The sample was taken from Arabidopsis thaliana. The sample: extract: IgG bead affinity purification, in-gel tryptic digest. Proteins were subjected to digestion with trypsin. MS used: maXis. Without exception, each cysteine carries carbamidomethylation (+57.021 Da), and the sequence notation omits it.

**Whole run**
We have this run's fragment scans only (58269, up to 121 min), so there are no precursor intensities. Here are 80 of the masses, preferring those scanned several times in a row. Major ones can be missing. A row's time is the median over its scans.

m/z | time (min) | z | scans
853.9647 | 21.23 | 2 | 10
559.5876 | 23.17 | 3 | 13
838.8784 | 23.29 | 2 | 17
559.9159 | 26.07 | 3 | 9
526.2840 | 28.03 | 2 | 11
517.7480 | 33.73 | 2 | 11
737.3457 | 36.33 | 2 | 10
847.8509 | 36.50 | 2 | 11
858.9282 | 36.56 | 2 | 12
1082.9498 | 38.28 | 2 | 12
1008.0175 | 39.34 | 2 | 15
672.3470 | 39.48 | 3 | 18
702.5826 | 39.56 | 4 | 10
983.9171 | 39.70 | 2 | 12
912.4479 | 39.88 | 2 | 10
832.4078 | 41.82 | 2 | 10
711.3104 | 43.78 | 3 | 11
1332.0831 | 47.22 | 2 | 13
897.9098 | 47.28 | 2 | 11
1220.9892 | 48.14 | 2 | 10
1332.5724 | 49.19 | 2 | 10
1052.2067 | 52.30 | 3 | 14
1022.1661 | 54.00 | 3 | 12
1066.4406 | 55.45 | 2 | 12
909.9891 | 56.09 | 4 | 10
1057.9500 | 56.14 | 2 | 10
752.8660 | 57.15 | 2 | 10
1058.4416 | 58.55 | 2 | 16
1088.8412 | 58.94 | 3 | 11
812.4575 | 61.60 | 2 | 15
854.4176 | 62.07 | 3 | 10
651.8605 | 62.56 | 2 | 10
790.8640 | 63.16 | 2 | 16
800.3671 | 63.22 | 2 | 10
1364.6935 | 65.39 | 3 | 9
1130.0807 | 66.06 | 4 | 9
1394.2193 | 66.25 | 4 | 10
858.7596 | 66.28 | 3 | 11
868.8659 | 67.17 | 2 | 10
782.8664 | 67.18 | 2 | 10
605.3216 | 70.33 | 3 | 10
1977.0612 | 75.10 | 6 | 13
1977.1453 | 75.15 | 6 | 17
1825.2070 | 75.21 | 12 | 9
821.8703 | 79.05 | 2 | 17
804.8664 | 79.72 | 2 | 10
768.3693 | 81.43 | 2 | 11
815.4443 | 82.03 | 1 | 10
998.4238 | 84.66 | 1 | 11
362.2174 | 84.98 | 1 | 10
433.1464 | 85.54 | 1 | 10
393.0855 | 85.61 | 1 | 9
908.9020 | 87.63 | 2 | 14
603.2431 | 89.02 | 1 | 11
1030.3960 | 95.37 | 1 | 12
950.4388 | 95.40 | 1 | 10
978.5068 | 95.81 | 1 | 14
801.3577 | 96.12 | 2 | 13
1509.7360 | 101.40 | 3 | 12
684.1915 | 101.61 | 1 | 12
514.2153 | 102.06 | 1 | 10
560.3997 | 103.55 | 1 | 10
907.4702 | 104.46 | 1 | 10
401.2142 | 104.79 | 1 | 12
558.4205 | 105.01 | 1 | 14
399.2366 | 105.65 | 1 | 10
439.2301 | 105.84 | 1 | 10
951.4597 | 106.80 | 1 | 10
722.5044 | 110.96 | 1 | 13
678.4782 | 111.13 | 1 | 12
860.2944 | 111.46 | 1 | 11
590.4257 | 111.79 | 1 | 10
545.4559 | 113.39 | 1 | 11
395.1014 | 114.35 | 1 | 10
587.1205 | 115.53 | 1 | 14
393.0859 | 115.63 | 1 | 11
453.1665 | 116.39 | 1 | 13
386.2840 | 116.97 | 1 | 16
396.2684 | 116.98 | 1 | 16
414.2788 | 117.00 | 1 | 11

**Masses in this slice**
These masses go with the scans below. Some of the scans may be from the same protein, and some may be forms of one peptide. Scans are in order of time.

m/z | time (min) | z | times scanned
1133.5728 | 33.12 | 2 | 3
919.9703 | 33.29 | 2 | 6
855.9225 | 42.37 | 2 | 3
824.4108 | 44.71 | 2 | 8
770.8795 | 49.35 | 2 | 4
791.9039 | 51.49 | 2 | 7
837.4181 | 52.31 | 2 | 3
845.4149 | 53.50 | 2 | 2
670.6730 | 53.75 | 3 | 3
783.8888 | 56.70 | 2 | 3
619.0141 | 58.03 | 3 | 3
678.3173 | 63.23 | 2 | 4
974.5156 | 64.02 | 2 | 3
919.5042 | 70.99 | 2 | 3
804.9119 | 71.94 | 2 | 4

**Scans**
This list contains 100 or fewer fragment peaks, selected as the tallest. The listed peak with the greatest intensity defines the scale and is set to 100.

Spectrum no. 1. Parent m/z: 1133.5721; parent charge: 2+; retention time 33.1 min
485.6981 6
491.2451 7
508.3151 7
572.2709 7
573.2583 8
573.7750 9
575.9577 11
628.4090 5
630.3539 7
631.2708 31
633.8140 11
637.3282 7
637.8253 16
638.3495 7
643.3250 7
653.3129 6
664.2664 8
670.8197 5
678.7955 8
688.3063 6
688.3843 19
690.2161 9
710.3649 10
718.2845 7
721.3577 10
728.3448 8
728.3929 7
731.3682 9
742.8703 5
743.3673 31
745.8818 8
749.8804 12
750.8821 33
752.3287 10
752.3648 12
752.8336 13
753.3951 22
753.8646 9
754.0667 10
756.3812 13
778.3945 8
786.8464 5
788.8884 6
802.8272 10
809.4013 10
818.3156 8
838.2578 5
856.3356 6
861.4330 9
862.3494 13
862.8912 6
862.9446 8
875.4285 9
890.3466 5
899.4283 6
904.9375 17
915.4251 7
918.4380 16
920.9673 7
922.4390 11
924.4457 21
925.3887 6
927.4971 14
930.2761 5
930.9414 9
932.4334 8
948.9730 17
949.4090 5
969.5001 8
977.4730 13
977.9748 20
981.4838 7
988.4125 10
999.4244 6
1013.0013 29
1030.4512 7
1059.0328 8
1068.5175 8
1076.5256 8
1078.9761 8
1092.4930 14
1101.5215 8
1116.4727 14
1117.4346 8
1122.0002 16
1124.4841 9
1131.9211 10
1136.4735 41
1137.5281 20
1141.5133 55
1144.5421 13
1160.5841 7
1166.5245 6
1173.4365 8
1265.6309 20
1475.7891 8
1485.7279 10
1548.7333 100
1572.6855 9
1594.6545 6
Peptide: IQAGPADKPMIYVEYKGEEK
Reliability: 0.90
Identified fragments:
mz,ion
643.3250,b12++
653.3129,b7
743.3673,y12++
861.4330,b9-NH3
948.9730,y16++
977.4730,y17++
977.9748,y17++ M+1
981.4838,y8
1013.0013,y18++
1068.5175,y19-NH3++
1144.5421,y9
1485.7279,y12

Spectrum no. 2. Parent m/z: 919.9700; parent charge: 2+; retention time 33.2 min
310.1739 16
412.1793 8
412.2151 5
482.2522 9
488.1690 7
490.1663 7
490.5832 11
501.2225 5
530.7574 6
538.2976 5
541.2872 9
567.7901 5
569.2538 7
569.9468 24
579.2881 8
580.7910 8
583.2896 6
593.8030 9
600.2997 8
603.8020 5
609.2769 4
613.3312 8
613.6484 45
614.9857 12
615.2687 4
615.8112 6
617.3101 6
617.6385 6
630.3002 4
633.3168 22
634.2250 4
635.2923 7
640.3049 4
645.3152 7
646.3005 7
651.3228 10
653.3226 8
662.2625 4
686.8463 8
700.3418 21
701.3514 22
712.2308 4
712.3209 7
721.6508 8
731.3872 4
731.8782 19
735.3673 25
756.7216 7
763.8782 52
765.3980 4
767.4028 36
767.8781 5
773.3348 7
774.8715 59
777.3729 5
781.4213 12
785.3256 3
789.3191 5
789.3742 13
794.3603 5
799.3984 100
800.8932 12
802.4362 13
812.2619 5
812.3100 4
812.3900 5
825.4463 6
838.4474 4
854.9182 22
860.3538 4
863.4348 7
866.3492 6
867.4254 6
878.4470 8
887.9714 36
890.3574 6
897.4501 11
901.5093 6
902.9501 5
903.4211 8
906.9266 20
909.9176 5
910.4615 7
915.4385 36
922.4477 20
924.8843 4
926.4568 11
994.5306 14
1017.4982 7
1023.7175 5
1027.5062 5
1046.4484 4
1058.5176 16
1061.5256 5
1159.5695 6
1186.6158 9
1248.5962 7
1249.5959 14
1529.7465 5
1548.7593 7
Relative to scan 1, the neutral mass is about 427.20 Da lighter. Recurring here: scan 1's b7. Moved by the same mass, divided by the ion's charge: scan 1's y12 to 1058.5176 (y8 here), y16++ to 735.3673 (y12++ here), y17++ to 763.8782 (y13++ here), y18++ to 799.3984 (y14++ here).
Peptide: IQAGPADKPM[+15.9949]IYVEYK
Reliability: 0.99
Identified fragments:
mz,ion
310.1739,y2
412.2151,int. PADK
538.2976,b6
593.8030,y9++
651.3228,b12++
653.3226,b7
686.8463,y11++
701.3514,y5
731.8782,y13-CH4SO++
735.3673,y12++
763.8782,y13++
765.3980,b14++
767.4028,y14-CH4SO++
781.4213,b8
799.3984,y14++
854.9182,y15-NH3++
863.4348,y15++
887.9714,parent-CH4SO++
1058.5176,y8
1186.6158,y9
1529.7465,b14

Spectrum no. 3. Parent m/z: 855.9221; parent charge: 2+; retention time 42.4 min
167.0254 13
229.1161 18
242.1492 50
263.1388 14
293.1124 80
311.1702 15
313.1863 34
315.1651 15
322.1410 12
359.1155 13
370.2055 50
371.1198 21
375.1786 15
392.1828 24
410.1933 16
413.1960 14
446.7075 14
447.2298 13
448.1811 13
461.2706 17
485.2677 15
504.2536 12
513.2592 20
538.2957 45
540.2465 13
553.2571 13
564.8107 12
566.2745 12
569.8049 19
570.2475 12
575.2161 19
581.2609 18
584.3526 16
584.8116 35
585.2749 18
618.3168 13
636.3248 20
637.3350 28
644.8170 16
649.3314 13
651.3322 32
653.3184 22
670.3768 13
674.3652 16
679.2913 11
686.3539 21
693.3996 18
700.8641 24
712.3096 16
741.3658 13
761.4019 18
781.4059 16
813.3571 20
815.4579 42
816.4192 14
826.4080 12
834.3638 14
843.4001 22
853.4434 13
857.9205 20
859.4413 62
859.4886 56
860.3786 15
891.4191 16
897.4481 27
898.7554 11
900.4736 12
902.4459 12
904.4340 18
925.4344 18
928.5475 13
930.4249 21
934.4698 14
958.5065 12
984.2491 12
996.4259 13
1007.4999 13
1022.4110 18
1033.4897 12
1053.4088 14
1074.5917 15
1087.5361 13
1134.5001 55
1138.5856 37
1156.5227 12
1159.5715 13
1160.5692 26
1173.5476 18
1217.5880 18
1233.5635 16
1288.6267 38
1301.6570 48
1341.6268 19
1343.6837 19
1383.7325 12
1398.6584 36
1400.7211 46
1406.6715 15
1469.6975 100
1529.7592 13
Against scan 2, this peptide measures about 128.10 Da lighter. Shared peaks include that scan's b6, b7, b8, b12++ and b14. Moved by the same mass: scan 2's y8 to 930.4249 (y7 here).
Peptide: IQAGPADKPM[+15.9949]IYVEY
Reliability: 0.99
Identified fragments:
mz,ion
242.1492,b2
293.1124,y2-H2O
313.1863,b3
315.1651,int. ADK
370.2055,b4
392.1828,y3-H2O
410.1933,y3
504.2536,b10-H2O++
513.2592,b10++
538.2957,b6
569.8049,b11++
651.3322,b12++
653.3184,b7
700.8641,b13++
781.4059,b8
930.4249,y7
1007.4999,b10-H2O
1074.5917,b11-CH4SO
1138.5856,b11
1156.5227,y9-NH3
1173.5476,y9
1301.6570,b12
1341.6268,y11
1398.6584,y12
1400.7211,b13
1469.6975,y13
1529.7592,b14

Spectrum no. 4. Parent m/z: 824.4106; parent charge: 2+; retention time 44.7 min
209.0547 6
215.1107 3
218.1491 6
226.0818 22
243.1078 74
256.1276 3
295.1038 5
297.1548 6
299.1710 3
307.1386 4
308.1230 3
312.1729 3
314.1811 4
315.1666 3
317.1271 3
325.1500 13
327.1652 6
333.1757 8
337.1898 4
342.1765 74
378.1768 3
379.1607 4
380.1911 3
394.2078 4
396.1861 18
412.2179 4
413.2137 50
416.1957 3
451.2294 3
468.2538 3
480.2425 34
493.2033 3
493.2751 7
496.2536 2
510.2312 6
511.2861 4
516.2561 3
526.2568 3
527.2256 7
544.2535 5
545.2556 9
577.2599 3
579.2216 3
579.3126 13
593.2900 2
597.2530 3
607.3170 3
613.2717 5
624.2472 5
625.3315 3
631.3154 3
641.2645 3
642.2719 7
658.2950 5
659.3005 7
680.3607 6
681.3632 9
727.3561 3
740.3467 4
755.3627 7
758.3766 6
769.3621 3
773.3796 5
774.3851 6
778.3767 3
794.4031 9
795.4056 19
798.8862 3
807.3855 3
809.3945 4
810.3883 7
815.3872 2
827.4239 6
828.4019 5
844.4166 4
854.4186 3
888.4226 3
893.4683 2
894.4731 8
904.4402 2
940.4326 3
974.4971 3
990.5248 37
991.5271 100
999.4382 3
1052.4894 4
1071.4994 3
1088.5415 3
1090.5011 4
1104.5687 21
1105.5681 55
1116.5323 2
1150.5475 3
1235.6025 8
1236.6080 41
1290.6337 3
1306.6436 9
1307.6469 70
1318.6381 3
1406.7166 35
Peptide: NQVAMNPVNTVFDAK
Reliability: 0.99
Identified fragments:
mz,ion
215.1107,a2
218.1491,y2
226.0818,b2-NH3
243.1078,b2
299.1710,int. QVA
314.1811,a3
315.1666,y3-H2O
317.1271,int. AMN
325.1500,b3-NH3
333.1757,y3
342.1765,b3
396.1861,b4-NH3
412.2179,int. PVNT
413.2137,b4
416.1957,int. VAMN
480.2425,y4
511.2861,int. PVNTV
516.2561,a5
527.2256,b5-NH3
544.2535,b5
579.3126,y5
641.2645,b6-NH3
658.2950,b6
680.3607,y6
758.3766,y14-H2O++
794.4031,y7
854.4186,b8
893.4683,y8
990.5248,y9
1052.4894,b10-NH3
1104.5687,y10
1235.6025,y11
1306.6436,y12

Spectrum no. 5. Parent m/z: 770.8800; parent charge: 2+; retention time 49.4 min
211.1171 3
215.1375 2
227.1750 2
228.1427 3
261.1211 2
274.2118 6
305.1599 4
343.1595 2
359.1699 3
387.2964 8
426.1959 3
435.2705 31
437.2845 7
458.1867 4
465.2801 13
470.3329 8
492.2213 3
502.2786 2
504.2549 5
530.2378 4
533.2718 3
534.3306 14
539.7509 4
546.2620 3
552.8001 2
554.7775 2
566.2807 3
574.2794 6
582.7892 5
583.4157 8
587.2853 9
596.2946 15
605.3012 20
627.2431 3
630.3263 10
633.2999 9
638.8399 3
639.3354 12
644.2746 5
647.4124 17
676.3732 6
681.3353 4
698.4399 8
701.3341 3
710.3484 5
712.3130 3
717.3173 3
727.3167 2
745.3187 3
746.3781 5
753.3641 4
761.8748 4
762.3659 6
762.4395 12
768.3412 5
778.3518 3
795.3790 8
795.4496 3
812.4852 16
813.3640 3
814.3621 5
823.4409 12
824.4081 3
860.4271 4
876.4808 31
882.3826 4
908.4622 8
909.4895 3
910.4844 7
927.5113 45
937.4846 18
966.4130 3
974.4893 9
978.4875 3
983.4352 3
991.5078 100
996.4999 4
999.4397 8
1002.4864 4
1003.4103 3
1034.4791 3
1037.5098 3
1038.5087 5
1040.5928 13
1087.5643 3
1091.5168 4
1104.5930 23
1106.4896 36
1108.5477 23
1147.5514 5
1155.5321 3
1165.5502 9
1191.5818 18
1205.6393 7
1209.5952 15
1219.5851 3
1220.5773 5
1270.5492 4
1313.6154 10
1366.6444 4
Peptide: ARFEELNMDLFR
Reliability: 0.99
Identified fragments:
mz,ion
211.1171,b2-NH3
228.1427,b2
305.1599,y2-NH3
435.2705,y3
504.2549,b4
533.2718,y4-NH3
605.3012,a5
633.2999,b5
681.3353,y5
746.3781,b6
761.8748,parent-H2O++
762.3659,parent-NH3++
778.3518,y6-NH3
795.3790,y6
860.4271,b7
908.4622,y7
1037.5098,y8
1038.5087,y8 M+1
1106.4896,b9
1191.5818,a10
1219.5851,b10
1313.6154,y10
1366.6444,b11

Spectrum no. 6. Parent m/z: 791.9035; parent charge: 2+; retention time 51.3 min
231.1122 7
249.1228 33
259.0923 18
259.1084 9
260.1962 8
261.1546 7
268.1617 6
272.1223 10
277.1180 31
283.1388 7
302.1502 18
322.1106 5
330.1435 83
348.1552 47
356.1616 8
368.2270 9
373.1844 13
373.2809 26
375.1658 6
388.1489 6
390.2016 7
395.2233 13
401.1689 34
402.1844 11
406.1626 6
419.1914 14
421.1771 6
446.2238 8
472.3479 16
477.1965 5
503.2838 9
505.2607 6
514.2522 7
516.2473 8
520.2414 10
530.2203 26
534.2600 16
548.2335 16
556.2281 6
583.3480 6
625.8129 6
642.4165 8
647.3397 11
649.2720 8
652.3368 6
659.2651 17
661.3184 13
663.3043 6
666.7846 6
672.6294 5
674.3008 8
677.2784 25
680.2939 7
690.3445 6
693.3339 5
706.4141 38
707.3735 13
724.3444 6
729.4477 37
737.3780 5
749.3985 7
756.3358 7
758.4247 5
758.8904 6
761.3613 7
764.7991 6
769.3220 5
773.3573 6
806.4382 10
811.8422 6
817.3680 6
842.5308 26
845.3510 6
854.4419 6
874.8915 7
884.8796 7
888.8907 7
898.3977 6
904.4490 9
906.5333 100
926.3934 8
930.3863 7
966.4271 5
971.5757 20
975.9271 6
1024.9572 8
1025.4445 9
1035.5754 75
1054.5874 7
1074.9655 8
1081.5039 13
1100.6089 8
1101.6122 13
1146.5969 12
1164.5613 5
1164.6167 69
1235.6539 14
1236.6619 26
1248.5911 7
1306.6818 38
Peptide: EFAAEEISSM[+15.9949]VLIK
Reliability: 0.99
Identified fragments:
mz,ion
249.1228,a2
259.0923,int. EE
259.1084,b2-H2O
260.1962,y2
272.1223,int. AAE
277.1180,b2
330.1435,b3-H2O
348.1552,b3
373.2809,y3
401.1689,int. AAEE
419.1914,b4
421.1771,int. SSM[+15.9949]V
472.3479,y4
520.2414,a5
530.2203,b5-H2O
548.2335,b5
642.4165,y6-CH4SO
659.2651,b6-H2O
677.2784,b6
706.4141,y6
729.4477,y7-CH4SO
842.5308,y8-CH4SO
906.5333,y8
971.5757,y9-CH4SO
1035.5754,y9
1146.5969,y10-H2O
1164.6167,y10
1235.6539,y11
1306.6818,y12

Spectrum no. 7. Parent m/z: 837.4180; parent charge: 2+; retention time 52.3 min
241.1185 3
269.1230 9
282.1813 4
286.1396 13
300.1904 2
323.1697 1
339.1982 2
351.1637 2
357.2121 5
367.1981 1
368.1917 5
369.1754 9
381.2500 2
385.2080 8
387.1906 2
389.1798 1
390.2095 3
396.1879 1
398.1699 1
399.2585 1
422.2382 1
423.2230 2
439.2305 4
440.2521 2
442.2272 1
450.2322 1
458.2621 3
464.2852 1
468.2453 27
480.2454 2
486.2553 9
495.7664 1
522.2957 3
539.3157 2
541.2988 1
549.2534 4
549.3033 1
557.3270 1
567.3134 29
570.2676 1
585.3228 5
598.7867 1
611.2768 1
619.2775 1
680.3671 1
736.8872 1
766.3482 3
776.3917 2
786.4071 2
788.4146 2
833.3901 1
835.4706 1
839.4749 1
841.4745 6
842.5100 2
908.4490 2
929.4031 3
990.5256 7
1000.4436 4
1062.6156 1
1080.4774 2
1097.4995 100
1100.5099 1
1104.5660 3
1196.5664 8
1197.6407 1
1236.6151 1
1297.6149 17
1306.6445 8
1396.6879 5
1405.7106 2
Peptide: [+26.0157]-NQVAMNPVNTVFDAK
Reliability: 0.40
Identified fragments:
mz,ion
269.1230,b2
351.1637,b3-NH3
368.1917,b3
439.2305,b4
480.2454,y4
495.7664,y9++
570.2676,b5
680.3671,y6
776.3917,y7-H2O
990.5256,y9
1104.5660,y10
1306.6445,y12
1405.7106,y13

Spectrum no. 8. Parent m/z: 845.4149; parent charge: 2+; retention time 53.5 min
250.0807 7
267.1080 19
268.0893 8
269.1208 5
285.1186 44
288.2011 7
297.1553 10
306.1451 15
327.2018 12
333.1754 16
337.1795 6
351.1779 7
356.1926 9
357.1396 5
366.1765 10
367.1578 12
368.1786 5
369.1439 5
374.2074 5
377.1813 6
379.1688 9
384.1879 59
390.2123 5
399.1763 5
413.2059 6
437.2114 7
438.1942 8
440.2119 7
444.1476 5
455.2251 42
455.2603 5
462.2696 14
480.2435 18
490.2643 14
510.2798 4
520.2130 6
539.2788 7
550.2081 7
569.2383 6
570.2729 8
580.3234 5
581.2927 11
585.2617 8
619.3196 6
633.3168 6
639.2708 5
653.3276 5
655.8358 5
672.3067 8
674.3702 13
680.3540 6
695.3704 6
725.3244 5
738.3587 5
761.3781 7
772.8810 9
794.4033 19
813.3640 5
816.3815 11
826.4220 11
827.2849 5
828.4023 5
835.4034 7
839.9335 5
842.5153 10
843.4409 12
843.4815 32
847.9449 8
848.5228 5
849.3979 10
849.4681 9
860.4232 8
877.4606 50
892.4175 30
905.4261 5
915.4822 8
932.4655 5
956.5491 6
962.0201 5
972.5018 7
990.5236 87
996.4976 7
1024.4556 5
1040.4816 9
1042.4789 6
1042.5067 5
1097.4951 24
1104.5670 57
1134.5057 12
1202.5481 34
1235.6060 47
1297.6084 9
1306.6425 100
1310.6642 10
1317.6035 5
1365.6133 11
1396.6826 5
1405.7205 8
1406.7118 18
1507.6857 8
Peptide: [+42.0106]-NQVAMNPVNTVFDAK
Reliability: 0.45
Identified fragments:
mz,ion
267.1080,b2-H2O
268.0893,b2-NH3
285.1186,b2
333.1754,y3
356.1926,a3
366.1765,b3-H2O
367.1578,b3-NH3
384.1879,b3
437.2114,b4-H2O
438.1942,b4-NH3
455.2251,b4
480.2435,y4
569.2383,b5-NH3
680.3540,y6
794.4033,y7
990.5236,y9
1104.5670,y10
1235.6060,y11
1306.6425,y12
1405.7205,y13

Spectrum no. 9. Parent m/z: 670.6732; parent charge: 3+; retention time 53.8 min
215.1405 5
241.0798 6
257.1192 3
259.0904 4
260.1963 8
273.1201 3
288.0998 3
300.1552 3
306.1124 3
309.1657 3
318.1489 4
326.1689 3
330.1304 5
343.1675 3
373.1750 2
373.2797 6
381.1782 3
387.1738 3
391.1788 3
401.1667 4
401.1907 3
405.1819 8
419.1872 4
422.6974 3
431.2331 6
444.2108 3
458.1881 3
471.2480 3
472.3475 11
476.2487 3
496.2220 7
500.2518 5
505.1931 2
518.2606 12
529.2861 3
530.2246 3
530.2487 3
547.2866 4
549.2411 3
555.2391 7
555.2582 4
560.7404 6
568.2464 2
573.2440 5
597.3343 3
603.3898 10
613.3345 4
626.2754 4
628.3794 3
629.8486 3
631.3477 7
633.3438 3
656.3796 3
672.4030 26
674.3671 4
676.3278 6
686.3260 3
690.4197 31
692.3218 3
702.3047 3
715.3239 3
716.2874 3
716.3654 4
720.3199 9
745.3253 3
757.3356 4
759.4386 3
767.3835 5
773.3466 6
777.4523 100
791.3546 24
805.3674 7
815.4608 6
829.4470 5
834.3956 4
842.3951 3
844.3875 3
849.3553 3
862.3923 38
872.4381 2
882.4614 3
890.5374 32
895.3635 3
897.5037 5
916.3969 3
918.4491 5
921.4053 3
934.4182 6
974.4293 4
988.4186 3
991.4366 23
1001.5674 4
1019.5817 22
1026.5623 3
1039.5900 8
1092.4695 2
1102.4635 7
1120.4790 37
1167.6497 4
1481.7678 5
Compared with scan 6, the neutral mass is about 427.21 Da heavier. Recurring here: scan 6's y2, y3 and y4.
Peptide: GEEKEFAAEEISSMVLIK
Reliability: 0.99
Identified fragments:
mz,ion
241.0798,int. EE-H2O
259.0904,int. EE
260.1963,y2
288.0998,int. SSM-H2O
306.1124,int. SSM
318.1489,int. SMV
330.1304,int. AEE
373.2797,y3
387.1738,b7-H2O++
401.1667,int. AAEE
405.1819,int. SSMV
422.6974,b8-H2O++
431.2331,int. SMVL
444.2108,b4
472.3475,y4
476.2487,int. KEFA
496.2220,b9++
555.2391,b5-H2O
560.7404,b10++
573.2440,b5
603.3898,y5
672.4030,y6-H2O
690.4197,y6
692.3218,a6
702.3047,b6-H2O
720.3199,b6
759.4386,y7-H2O
773.3466,b7-H2O
777.4523,y7
791.3546,b7
834.3956,a8
844.3875,b8-H2O
862.3923,b8
890.5374,y8
991.4366,b9
1001.5674,y9-H2O
1019.5817,y9
1102.4635,b10-H2O
1120.4790,b10

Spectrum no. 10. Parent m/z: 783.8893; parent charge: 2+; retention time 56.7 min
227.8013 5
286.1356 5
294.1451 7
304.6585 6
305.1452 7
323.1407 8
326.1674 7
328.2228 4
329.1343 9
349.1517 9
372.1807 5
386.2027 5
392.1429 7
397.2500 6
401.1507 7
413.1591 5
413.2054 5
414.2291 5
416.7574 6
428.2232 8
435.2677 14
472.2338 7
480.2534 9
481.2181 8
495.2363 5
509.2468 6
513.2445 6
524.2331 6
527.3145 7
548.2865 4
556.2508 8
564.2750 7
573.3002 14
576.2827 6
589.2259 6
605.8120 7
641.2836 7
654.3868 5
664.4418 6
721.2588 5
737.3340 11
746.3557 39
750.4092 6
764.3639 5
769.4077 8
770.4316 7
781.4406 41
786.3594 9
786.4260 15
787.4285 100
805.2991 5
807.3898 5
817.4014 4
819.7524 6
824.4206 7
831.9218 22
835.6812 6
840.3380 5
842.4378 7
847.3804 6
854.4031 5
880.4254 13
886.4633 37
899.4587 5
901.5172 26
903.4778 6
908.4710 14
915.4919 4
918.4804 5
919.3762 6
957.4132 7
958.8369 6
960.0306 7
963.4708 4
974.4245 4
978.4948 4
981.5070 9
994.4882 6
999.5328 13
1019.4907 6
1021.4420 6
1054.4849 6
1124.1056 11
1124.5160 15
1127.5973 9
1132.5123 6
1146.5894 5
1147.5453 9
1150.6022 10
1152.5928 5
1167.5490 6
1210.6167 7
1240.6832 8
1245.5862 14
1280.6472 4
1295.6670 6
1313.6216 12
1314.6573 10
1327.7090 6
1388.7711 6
Peptide: [+26.0157]-ARFEELNMDLFR
Reliability: 0.30
Identified fragments:
mz,ion
435.2677,y3
509.2468,b8++
513.2445,b4-NH3
908.4710,y7
1019.4907,y8-H2O
1132.5123,b9
1245.5862,b10
1313.6216,y10

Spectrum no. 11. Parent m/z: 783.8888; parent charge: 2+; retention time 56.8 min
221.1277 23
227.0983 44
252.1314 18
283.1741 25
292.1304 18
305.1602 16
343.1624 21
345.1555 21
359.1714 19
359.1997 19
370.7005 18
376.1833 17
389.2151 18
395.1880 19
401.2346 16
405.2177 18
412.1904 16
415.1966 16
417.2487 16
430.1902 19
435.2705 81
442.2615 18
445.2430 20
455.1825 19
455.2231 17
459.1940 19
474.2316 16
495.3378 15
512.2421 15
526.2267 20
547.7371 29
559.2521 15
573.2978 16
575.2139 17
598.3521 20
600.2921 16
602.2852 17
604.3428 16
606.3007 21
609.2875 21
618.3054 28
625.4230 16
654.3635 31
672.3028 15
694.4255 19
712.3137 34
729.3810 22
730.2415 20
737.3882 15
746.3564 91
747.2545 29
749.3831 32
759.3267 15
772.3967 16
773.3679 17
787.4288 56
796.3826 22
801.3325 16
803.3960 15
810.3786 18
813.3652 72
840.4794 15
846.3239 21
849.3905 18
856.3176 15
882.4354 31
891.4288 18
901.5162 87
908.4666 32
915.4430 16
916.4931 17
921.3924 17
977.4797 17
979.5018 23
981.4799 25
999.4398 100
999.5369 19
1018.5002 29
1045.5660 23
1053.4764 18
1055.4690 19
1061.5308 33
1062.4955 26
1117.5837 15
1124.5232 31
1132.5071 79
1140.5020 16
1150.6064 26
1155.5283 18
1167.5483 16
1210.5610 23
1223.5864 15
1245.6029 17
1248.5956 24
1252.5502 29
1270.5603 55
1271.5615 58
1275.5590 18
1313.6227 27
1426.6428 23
Peptide: none found

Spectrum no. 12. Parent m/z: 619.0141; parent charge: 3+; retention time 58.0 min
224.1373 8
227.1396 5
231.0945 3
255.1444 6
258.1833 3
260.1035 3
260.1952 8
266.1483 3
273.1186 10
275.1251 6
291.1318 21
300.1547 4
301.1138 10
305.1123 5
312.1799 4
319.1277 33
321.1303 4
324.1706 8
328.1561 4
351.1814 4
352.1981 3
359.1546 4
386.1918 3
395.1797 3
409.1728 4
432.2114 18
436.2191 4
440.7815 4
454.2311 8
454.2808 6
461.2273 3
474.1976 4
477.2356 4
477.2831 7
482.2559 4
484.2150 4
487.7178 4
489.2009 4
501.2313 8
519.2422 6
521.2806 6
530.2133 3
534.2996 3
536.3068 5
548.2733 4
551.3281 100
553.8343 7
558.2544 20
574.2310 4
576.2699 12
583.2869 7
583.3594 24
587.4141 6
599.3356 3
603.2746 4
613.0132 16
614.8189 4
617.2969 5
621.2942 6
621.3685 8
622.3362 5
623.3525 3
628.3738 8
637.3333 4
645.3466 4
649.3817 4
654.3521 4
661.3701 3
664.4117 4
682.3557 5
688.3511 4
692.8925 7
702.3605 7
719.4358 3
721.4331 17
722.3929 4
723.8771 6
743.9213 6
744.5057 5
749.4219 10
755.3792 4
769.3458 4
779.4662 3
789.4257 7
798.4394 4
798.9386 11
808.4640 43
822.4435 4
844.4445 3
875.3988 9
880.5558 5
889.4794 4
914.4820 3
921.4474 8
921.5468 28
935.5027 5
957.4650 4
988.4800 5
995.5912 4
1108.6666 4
Peptide: QLQTEFLDHGVLTLLK
Reliability: 0.90
Identified fragments:
mz,ion
224.1373,b2-H2O
260.1952,y2
352.1981,b3-H2O
440.7815,y8++
454.2311,b4-NH3
576.2699,b10-H2O++
587.4141,y5
613.0132,parent-H2O+++
628.3738,y11++
682.3557,b12-H2O++
692.8925,y12++
789.4257,b14-H2O++
798.9386,y14-NH3++
880.5558,y8
957.4650,b8-H2O
995.5912,y9
1108.6666,y10

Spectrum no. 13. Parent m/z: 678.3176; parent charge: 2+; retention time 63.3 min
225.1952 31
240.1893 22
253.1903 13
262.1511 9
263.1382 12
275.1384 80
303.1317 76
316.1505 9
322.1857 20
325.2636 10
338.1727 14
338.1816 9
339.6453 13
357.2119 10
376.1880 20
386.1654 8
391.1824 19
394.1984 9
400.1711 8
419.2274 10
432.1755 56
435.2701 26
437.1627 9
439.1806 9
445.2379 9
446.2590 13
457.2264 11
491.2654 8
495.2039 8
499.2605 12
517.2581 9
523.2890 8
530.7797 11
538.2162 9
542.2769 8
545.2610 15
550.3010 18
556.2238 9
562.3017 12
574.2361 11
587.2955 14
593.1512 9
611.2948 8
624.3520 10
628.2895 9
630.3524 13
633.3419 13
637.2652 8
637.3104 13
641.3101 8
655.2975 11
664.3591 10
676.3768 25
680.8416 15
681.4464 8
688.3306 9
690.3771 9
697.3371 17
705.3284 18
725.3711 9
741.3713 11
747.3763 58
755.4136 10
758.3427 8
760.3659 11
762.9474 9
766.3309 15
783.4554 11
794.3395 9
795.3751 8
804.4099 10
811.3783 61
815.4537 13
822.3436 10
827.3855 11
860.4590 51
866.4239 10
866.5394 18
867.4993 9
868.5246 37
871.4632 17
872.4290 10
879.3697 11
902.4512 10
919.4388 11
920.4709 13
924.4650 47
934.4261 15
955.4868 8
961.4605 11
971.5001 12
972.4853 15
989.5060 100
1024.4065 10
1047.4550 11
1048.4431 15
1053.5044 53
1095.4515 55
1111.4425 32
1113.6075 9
Peptide: [+26.0157]-FEELNM[+15.9949]DLFR
Reliability: 0.85
Identified fragments:
mz,ion
275.1384,a2
303.1317,b2
322.1857,y2
376.1880,int. DLF
432.1755,b3
435.2701,y3
545.2610,b4
550.3010,y4
697.3371,y5
747.3763,y6-CH4SO
794.3395,y6-NH3
811.3783,y6
860.4590,y7-CH4SO
924.4650,y7
989.5060,y8-CH4SO
1053.5044,y8

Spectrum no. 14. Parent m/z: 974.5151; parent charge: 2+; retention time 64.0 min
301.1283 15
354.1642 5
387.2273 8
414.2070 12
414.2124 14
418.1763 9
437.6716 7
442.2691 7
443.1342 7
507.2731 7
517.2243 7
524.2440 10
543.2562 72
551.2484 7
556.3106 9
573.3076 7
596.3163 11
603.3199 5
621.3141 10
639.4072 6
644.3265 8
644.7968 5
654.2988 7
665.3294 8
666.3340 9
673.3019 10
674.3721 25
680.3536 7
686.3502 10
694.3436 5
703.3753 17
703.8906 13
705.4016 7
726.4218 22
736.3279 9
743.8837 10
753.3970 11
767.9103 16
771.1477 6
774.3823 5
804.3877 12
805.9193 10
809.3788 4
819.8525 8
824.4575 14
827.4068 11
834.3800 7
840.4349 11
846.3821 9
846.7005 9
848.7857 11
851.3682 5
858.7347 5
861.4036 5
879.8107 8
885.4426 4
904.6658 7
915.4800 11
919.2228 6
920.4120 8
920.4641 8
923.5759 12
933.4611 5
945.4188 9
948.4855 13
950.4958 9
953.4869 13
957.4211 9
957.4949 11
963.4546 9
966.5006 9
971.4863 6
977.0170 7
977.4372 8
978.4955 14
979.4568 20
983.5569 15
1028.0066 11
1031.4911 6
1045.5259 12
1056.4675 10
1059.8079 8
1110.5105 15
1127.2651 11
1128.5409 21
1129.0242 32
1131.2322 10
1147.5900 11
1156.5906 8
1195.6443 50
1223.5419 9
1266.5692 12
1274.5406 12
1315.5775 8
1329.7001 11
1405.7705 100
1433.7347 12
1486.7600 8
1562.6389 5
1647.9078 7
Peptide: NWLEPLPDGSLPNINIR
Reliability: 0.90
Identified fragments:
mz,ion
301.1283,b2
414.2124,b3
543.2562,b4
726.4218,y6
753.3970,b6
767.9103,y14++
824.4575,y15++
983.5569,y9
1195.6443,y11
1405.7705,y13
1647.9078,y15

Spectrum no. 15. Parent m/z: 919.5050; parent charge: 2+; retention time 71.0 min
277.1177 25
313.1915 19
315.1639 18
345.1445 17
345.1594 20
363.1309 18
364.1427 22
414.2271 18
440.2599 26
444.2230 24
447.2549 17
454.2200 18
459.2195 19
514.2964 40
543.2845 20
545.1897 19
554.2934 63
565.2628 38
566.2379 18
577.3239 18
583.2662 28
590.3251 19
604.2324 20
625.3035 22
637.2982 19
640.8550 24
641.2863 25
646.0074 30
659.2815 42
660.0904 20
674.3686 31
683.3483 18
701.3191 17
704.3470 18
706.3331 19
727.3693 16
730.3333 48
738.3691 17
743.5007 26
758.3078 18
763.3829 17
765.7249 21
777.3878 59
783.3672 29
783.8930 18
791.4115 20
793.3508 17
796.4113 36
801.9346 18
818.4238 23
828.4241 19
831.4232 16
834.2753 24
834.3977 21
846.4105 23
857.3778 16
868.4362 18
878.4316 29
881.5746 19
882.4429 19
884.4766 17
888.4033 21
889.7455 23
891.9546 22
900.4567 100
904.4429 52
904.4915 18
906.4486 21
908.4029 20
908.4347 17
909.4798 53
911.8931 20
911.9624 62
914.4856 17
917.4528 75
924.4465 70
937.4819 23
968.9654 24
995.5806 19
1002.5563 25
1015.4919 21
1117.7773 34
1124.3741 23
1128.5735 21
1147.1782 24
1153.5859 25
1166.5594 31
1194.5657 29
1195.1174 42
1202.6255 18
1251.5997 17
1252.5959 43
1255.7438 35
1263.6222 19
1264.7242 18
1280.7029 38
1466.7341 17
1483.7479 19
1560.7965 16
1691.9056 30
Peptide: [-17.0265]-QLQTEFLDHGVLTLLK
Reliability: 0.90
Identified fragments:
mz,ion
565.2628,b5-H2O
566.2379,b5-NH3
583.2662,b5
730.3333,b6
743.5007,y7
995.5806,y9
1251.5997,b11
1255.7438,y11
1560.7965,b14-H2O
1691.9056,b15

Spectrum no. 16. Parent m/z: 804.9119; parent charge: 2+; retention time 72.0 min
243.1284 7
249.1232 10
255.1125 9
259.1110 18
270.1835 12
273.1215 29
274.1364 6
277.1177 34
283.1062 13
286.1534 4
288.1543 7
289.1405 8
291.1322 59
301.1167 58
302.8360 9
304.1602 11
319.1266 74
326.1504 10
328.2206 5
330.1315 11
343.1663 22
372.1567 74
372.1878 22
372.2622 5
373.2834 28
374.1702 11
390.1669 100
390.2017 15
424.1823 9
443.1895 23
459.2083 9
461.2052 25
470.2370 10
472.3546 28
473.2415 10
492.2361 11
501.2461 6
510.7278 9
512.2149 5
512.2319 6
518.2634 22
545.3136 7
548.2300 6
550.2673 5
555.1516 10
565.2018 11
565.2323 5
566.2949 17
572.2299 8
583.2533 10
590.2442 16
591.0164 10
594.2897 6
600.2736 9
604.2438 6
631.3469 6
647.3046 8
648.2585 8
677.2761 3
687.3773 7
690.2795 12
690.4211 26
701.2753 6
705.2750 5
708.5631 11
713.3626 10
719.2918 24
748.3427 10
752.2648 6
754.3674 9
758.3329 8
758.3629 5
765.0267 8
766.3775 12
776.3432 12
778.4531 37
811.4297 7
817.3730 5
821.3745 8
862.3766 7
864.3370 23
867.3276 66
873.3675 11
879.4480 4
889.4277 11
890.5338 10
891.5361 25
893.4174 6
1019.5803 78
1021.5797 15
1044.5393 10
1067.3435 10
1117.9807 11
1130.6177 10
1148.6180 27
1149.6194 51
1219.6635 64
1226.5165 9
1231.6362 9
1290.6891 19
Compared with scan 9, this peptide measures about 401.19 Da lighter. Recurring here: scan 9's y3, y4, y6, y8 and y9. Moved by the same mass: scan 9's b6 to 319.1266 (b2 here), b7 to 390.1669 (b3 here), b8 to 461.2052 (b4 here), b9 to 590.2442 (b5 here), b10 to 719.2918 (b6 here).
Peptide: [+42.0106]-EFAAEEISSMVLIK
Reliability: 0.85
Identified fragments:
mz,ion
288.1543,int. ISS
291.1322,a2
301.1167,b2-H2O
319.1266,b2
330.1315,int. AEE
372.1567,b3-H2O
373.2834,y3
390.1669,b3
443.1895,b4-H2O
459.2083,int. EEIS
461.2052,b4
472.3546,y4
566.2949,y10-NH3++
572.2299,b5-H2O
590.2442,b5
690.4211,y6
701.2753,b6-H2O
719.2918,b6
890.5338,y8
1019.5803,y9
1130.6177,y10-H2O
1148.6180,y10
1219.6635,y11
1290.6891,y12

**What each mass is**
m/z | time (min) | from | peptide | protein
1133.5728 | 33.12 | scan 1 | IQAGPADKPMIYVEYKGEEK | HSP70-1
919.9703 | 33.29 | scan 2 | IQAGPADKPM[+15.9949]IYVEYK | HSP70-1
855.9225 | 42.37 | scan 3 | IQAGPADKPM[+15.9949]IYVEY | HSP70-1
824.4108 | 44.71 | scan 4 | NQVAMNPVNTVFDAK | HSP70-1 (or a close relative)
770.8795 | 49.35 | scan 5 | ARFEELNMDLFR | HSP70-1 (or a close relative)
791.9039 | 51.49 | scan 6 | EFAAEEISSM[+15.9949]VLIK | HSP70-1
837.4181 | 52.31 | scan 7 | [+26.0157]-NQVAMNPVNTVFDAK (only a guess) | HSP70-1 (or a close relative), if the peptide is right
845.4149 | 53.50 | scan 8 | [+42.0106]-NQVAMNPVNTVFDAK (only a guess) | HSP70-1 (or a close relative), if the peptide is right
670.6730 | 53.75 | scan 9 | GEEKEFAAEEISSMVLIK | HSP70-1
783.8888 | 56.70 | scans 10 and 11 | [+26.0157]-ARFEELNMDLFR (only a guess) | HSP70-1 (or a close relative), if the peptide is right
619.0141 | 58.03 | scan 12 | QLQTEFLDHGVLTLLK | IWS1
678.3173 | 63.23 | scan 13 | [+26.0157]-FEELNM[+15.9949]DLFR | HSP70-1 (or a close relative)
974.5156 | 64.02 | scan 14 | NWLEPLPDGSLPNINIR | IWS1 (or a close relative)
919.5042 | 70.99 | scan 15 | [-17.0265]-QLQTEFLDHGVLTLLK | IWS1
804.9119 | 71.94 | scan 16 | [+42.0106]-EFAAEEISSMVLIK | HSP70-1

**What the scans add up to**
- Scans 1, 2, 3, 4, 5, 6, 9, 13 and 16: 8 peptides of Heat shock 70 kDa protein 1 (HSP70-1, P22953). These scans cover residues 60-74, 97-130 and 306-317 of its 651 residues. 3 of the peptides could also come from a close relative. Scans 7, 8 and 10 may belong here too.
- Scans 12, 14 and 15: 2 peptides of Protein IWS1 homolog 1 (IWS1, F4ICK8). These scans cover residues 275-307 of its 502 residues. 1 of the peptides could also come from a close relative.